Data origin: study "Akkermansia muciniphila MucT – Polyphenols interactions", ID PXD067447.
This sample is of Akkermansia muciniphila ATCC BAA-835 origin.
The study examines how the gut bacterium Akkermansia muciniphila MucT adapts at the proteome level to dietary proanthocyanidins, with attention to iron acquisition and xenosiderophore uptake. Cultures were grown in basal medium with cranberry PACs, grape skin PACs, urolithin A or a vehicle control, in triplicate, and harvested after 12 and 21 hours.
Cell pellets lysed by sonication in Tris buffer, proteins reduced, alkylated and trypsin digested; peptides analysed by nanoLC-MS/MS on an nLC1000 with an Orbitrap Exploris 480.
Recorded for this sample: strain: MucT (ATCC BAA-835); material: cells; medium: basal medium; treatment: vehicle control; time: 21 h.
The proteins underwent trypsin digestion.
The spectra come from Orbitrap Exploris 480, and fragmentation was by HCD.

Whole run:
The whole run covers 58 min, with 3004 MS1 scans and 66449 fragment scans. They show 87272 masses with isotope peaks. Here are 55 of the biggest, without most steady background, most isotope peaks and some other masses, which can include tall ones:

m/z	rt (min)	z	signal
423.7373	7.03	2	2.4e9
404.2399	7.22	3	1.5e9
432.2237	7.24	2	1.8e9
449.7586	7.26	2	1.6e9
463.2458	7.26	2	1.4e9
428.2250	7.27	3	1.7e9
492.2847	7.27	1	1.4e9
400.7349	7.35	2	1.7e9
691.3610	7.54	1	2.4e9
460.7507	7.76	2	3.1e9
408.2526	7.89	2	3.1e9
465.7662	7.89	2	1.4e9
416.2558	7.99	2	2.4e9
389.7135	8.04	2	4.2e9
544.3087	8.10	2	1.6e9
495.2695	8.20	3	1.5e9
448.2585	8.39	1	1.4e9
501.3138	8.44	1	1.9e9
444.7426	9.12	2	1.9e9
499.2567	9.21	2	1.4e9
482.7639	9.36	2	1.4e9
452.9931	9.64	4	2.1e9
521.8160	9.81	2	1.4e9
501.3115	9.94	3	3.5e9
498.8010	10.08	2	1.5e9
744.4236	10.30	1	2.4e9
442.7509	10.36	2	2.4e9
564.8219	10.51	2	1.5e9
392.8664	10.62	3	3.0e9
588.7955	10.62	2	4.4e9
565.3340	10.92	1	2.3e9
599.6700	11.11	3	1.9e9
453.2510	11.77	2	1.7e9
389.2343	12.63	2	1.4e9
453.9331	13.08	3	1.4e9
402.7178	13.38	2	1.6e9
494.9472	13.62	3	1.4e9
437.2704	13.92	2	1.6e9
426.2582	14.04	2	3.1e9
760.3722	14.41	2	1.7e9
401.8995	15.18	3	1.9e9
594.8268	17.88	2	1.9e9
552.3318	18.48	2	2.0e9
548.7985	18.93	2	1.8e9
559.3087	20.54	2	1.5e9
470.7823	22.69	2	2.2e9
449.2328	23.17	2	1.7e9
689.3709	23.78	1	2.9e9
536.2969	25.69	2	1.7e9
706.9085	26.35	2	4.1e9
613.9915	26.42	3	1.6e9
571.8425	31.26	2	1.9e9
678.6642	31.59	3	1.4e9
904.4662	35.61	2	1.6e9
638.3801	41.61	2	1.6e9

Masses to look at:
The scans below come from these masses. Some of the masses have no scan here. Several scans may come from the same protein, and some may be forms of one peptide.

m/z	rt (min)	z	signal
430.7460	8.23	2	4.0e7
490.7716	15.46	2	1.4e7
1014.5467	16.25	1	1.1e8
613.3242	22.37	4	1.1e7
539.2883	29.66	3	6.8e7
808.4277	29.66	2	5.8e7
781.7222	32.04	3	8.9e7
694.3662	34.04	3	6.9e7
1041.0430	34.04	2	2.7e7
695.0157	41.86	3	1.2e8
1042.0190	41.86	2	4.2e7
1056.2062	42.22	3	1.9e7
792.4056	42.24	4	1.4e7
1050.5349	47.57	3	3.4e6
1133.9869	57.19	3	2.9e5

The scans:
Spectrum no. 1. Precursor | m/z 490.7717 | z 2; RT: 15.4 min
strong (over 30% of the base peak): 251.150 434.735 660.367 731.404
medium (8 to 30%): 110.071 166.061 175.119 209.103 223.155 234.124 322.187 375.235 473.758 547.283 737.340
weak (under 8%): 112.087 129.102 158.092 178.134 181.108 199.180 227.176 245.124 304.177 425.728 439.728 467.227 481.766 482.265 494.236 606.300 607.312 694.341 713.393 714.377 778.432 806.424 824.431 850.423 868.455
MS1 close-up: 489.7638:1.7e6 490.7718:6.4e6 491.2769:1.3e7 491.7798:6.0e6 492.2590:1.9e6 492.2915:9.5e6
Assignment: LLMRYER
Confidence: 95%
Source protein: Carboxyl-terminal protease (Amuc_1631, B2UM07)
Labelled peaks:
imm R-NH3 112.09
y1-NH3 158.09
y1 175.12
a2 199.18
b2 227.18
y3 467.23
precursor-H2O 2+ 481.77
precursor-NH3 2+ 482.27
y4-NH3 606.30
b5-NH3 660.37
y5-NH3 737.34
a6 778.43
b6 806.42
y6-NH3 850.42

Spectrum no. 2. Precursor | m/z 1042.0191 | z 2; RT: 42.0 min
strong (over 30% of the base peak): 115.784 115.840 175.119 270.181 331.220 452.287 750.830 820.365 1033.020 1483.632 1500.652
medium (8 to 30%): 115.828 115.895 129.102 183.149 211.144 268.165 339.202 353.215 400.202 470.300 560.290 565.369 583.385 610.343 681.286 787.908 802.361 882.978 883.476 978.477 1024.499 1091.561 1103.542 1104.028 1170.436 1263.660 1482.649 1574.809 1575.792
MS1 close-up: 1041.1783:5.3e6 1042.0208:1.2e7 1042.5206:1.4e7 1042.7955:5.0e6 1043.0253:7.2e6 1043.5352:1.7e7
Assignment: IGVLSLPSFYADMEGGDRR
Confidence: 90%
Source protein: Carboxyl-terminal protease (Amuc_1631, B2UM07)
Labelled peaks:
y1 175.12
int. LP-CO 183.15
int. LP 211.14
b3 270.18
y2 331.22
b5-H2O 452.29
b5 470.30
y5 560.29
b6-H2O 565.37
b6 583.39
int. PSFYAD 681.29
y13 2+ 750.83
y7-H2O 802.36
y7 820.37
precursor-H2O 2+ 1033.02
b12 1263.66
y13-H2O 1482.65
y13-NH3 1483.63
y13 1500.65

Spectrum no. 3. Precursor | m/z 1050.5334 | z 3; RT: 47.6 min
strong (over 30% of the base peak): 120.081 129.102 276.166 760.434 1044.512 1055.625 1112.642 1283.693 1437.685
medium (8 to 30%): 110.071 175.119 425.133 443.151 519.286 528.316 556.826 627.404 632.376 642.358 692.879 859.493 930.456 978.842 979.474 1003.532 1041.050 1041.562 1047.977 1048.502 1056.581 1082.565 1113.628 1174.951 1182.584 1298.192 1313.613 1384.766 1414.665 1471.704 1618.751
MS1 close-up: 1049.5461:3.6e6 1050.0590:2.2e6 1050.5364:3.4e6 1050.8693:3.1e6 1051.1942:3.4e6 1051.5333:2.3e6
Assignment: SN(-nh3)GGGSLEEVRLMTGFFTGNGPVVQIKDTR
Confidence: 65%
Source protein: Carboxyl-terminal protease (Amuc_1631, B2UM07), if the peptide is right
Labelled peaks:
imm F 120.08
y1 175.12
y2 276.17
b6 443.15
y4 519.29
y9 2+ 528.32
y10 2+ 556.83
y5 632.38
y12 2+ 642.36
y13 2+ 692.88
y6 760.43
y7 859.49
y19 2+ 1041.05
precursor-H2O 3+ 1044.51
b21 2+ 1047.98
y9 1055.63
y10 1112.64
b12 1182.58
y12 1283.69
b13 1313.61
y13 1384.77
b14 1414.67
b28 2+ 1437.69
b15 1471.70
b16 1618.75

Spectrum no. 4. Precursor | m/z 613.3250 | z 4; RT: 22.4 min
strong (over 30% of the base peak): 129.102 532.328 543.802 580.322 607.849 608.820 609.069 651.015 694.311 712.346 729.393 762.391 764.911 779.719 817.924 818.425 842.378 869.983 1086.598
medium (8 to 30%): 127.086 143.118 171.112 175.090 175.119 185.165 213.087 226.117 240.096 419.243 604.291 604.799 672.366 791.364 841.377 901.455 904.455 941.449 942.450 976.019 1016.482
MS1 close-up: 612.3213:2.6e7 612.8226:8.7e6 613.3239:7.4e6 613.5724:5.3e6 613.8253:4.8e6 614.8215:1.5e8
Assignment: EQNKPDPLANEKPAEEKLLMR
Confidence: 99%
Source protein: Carboxyl-terminal protease (Amuc_1631, B2UM07)
Labelled peaks:
y1 175.12
int. PD 213.09
b2-H2O 240.10
y3 419.24
y4 532.33
y9 2+ 543.80
y15 3+ 580.32
y10 2+ 607.85
precursor-H2O 4+ 608.82
precursor-NH3 4+ 609.07
y17 3+ 651.02
y11 2+ 672.37
b6-H2O 694.31
y12 2+ 729.39
y13 2+ 764.91
b7-H2O 791.36
y15 2+ 869.98
b8-H2O 904.46
y17 2+ 976.02
y9 1086.60

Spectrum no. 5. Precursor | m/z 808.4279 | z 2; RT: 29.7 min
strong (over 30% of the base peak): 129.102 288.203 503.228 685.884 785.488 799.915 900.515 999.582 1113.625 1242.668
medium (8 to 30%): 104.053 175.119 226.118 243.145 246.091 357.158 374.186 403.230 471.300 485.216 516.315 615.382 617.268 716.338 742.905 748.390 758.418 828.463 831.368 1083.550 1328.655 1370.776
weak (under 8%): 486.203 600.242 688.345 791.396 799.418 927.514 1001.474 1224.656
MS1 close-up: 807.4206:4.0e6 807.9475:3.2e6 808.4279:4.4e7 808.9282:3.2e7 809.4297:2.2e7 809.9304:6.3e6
Assignment: MNKENVDGLVIDLR
Confidence: 99%
Source protein: Carboxyl-terminal protease (Amuc_1631, B2UM07)
Labelled peaks:
imm M 104.05
y1 175.12
int. NK 243.15
b2 246.09
y2 288.20
b3-NH3 357.16
b3 374.19
y3 403.23
b4-H2O 485.22
b4-NH3 486.20
b4 503.23
y4 516.32
b5-NH3 600.24
y5 615.38
b5 617.27
y12 2+ 685.88
a6 688.35
b6 716.34
y13 2+ 742.91
y7 785.49
precursor-H2O 2+ 799.42
precursor-NH3 2+ 799.92
b7 831.37
y8 900.52
y9 999.58
b9 1001.47
y10 1113.63
y11-H2O 1224.66
y11 1242.67
b12 1328.66
y12 1370.78

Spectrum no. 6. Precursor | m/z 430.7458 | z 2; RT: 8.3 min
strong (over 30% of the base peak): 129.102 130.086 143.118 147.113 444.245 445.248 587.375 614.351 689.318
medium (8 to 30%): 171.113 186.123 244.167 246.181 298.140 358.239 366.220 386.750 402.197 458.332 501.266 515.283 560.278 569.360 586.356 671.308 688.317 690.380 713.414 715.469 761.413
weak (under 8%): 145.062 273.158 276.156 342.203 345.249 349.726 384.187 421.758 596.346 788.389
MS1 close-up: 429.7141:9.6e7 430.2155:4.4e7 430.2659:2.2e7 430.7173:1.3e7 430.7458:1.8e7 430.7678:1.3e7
Assignment: VAGGSTQLK
Confidence: 90%
Source protein: Carboxyl-terminal protease (Amuc_1631, B2UM07)
Labelled peaks:
y1-H2O 129.10
y1-NH3 130.09
a2 143.12
y1 147.11
b2 171.11
y7 690.38
y8 761.41
Probable second peptide in the scan: SGKEIVVK (2+), giving b2 145.06, y2 246.18, b3 273.16, y3 345.25, b4 402.20, y4 458.33, b5 515.28, y5 587.38, b6 614.35, b7 713.41, y6 715.47

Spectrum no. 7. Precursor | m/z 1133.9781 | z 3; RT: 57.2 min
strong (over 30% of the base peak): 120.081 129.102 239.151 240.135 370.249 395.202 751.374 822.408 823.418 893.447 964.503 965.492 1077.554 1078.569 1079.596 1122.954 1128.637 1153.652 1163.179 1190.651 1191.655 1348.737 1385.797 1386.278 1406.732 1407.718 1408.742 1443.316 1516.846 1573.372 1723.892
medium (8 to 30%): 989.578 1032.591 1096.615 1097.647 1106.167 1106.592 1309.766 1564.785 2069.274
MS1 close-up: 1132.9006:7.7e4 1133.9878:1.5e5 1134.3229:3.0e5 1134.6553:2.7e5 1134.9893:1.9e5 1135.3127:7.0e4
Assignment: QKLFNGPIVVLINKLSASASEILAAALQDYGR
Confidence: 90%
Source protein: Carboxyl-terminal protease (Amuc_1631, B2UM07)
Labelled peaks:
b2-H2O 2+ 120.08
b2-H2O 239.15
b2-NH3 240.14
b3 370.25
y3 395.20
y6 751.37
y7 822.41
y8 893.45
y9 964.50
b20-NH3 2+ 1032.59
y10 1077.55
b21-H2O 2+ 1096.62
b22-NH3 2+ 1153.65
y11 1190.65
y11 M+1 1191.66
y13 1406.73
y15 1564.79

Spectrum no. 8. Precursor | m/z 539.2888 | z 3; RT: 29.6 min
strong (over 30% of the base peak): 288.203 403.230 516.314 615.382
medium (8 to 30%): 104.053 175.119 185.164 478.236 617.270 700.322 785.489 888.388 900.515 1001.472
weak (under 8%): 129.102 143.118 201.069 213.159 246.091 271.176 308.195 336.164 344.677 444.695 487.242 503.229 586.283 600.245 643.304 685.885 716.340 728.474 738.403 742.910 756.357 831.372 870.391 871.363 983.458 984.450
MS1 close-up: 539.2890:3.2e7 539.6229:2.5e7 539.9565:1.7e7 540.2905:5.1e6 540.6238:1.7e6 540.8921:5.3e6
The same neutral mass as scan 5, at another charge and at about the same time. Recurring here: scan 5's y2, y3, y4, y5, y7, y8, y12 2+ and y13 2+.
Assignment: MNKENVDGLVIDLR
Confidence: 99%
Source protein: Carboxyl-terminal protease (Amuc_1631, B2UM07)
Labelled peaks:
imm M 104.05
y1 175.12
int. LV-CO 185.16
int. LV 213.16
b2 246.09
y2-NH3 271.18
y2 288.20
y5 2+ 308.20
y3 403.23
b8 2+ 444.70
b4 503.23
y4 516.31
b5-NH3 600.25
y5 615.38
b5 617.27
y12 2+ 685.89
b6 716.34
y13 2+ 742.91
y7 785.49
b7 831.37
b8-NH3 871.36
b8 888.39
y8 900.52
b9-H2O 983.46
b9-NH3 984.45
b9 1001.47

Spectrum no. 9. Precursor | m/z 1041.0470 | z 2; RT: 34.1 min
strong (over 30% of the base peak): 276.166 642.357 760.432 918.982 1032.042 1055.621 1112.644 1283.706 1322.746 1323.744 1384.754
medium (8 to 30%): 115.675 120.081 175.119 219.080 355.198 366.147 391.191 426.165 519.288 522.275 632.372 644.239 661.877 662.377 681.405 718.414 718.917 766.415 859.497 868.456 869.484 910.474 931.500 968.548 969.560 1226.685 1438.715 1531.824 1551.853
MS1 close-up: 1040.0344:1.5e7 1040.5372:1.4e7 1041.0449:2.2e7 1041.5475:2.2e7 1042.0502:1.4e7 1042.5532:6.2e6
Assignment: LMTGFFTGNGPVVQIKDTR
Confidence: 99%
Source protein: Carboxyl-terminal protease (Amuc_1631, B2UM07)
Labelled peaks:
imm F 120.08
y1 175.12
y2 276.17
y3 391.19
y4 519.29
y5 632.37
y12 2+ 642.36
y6 760.43
y14 2+ 766.42
y7 859.50
y16 2+ 868.46
y17-NH3 2+ 910.47
y17 2+ 918.98
precursor-H2O 2+ 1032.04
y9 1055.62
y10 1112.64
y11 1226.69
y12 1283.71
y13 1384.75
y14 1531.82
Probable second peptide in the scan: SMFYDLPEKVNLPPVSSR (2+), giving b2 219.08, b3 366.15, b5 644.24, y8 869.48, y9 968.55, y12 1322.75

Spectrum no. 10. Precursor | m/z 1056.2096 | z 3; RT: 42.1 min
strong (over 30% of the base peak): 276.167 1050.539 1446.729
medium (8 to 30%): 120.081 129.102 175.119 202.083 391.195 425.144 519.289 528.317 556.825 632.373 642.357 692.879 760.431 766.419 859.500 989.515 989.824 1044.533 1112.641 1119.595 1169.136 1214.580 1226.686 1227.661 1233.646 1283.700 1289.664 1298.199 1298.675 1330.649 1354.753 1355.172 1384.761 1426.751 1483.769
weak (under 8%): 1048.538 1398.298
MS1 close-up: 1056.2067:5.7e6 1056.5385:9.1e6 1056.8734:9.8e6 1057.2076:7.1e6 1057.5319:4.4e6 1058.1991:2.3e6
Compared with scan 9, the neutral mass is about 1085.53 Da heavier. Shared peaks include that scan's y6, y7, y10, y11, y12, y12 2+, y13 and y14 2+.
Assignment: SNGGGSLEEVRLMTGFFTGNGPVVQIKDTR
Confidence: 99%
Source protein: Carboxyl-terminal protease (Amuc_1631, B2UM07)
Labelled peaks:
imm F 120.08
y1 175.12
b2 202.08
y2 276.17
y3 391.20
y4 519.29
y9 2+ 528.32
y10 2+ 556.83
y5 632.37
y12 2+ 642.36
y13 2+ 692.88
y6 760.43
y14 2+ 766.42
y7 859.50
precursor-NH3 3+ 1050.54
y10 1112.64
y11 1226.69
y12 1283.70
b13 1330.65
y13 1384.76

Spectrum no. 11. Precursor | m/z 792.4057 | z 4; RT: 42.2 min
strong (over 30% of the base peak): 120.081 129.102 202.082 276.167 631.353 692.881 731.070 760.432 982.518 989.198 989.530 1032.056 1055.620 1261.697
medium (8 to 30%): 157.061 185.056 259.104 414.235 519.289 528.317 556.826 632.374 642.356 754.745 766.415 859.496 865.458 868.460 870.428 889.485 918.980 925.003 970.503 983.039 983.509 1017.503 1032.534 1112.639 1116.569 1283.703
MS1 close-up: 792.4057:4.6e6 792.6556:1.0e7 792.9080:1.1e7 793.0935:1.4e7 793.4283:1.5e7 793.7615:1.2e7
Same neutral mass as scan 10, at another charge and at about the same time. Recurring here: that scan's y7, y9 2+, y10, y10 2+, y12, y12 2+, y13 2+ and y14 2+.
Assignment: SNGGGSLEEVRLMTGFFTGNGPVVQIKDTR
Confidence: 99%
Source protein: Carboxyl-terminal protease (Amuc_1631, B2UM07)
Labelled peaks:
imm F 120.08
b2-NH3 185.06
b2 202.08
b3 259.10
y2 276.17
y4 519.29
y9 2+ 528.32
y10 2+ 556.83
y5 632.37
y12 2+ 642.36
y13 2+ 692.88
y6 760.43
y14 2+ 766.42
y7 859.50
y23 3+ 865.46
y16 2+ 868.46
y17 2+ 918.98
y19-NH3 2+ 1032.53
y9 1055.62
y10 1112.64
y12 1283.70

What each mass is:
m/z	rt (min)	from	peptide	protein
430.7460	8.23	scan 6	VAGGSTQLK	Carboxyl-terminal protease (B2UM07)
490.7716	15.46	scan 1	LLMRYER	Carboxyl-terminal protease (B2UM07)
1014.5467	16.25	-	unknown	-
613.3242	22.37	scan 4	EQNKPDPLANEKPAEEKLLMR	Carboxyl-terminal protease (B2UM07)
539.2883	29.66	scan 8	MNKENVDGLVIDLR	Carboxyl-terminal protease (B2UM07)
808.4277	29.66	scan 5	MNKENVDGLVIDLR	Carboxyl-terminal protease (B2UM07)
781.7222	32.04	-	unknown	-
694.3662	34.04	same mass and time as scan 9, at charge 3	LMTGFFTGNGPVVQIKDTR	Carboxyl-terminal protease (B2UM07)
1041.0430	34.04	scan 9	LMTGFFTGNGPVVQIKDTR	Carboxyl-terminal protease (B2UM07)
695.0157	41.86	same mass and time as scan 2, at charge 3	IGVLSLPSFYADMEGGDRR	Carboxyl-terminal protease (B2UM07)
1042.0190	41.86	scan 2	IGVLSLPSFYADMEGGDRR	Carboxyl-terminal protease (B2UM07)
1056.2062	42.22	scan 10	SNGGGSLEEVRLMTGFFTGNGPVVQIKDTR	Carboxyl-terminal protease (B2UM07)
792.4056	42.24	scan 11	SNGGGSLEEVRLMTGFFTGNGPVVQIKDTR	Carboxyl-terminal protease (B2UM07)
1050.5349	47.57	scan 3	SN(-nh3)GGGSLEEVRLMTGFFTGNGPVVQIKDTR (uncertain)	Carboxyl-terminal protease (B2UM07), if the peptide is right
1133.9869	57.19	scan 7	QKLFNGPIVVLINKLSASASEILAAALQDYGR	Carboxyl-terminal protease (B2UM07)

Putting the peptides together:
- Scans 1, 2, 4, 5, 6, 7, 8, 9, 10 and 11: 8 peptides of Carboxyl-terminal protease (Amuc_1631, B2UM07). These scans cover residues 194-217, 384-402, 414-457, 469-500 and 547-555 of its 748 residues. Scan 3 may belong here too.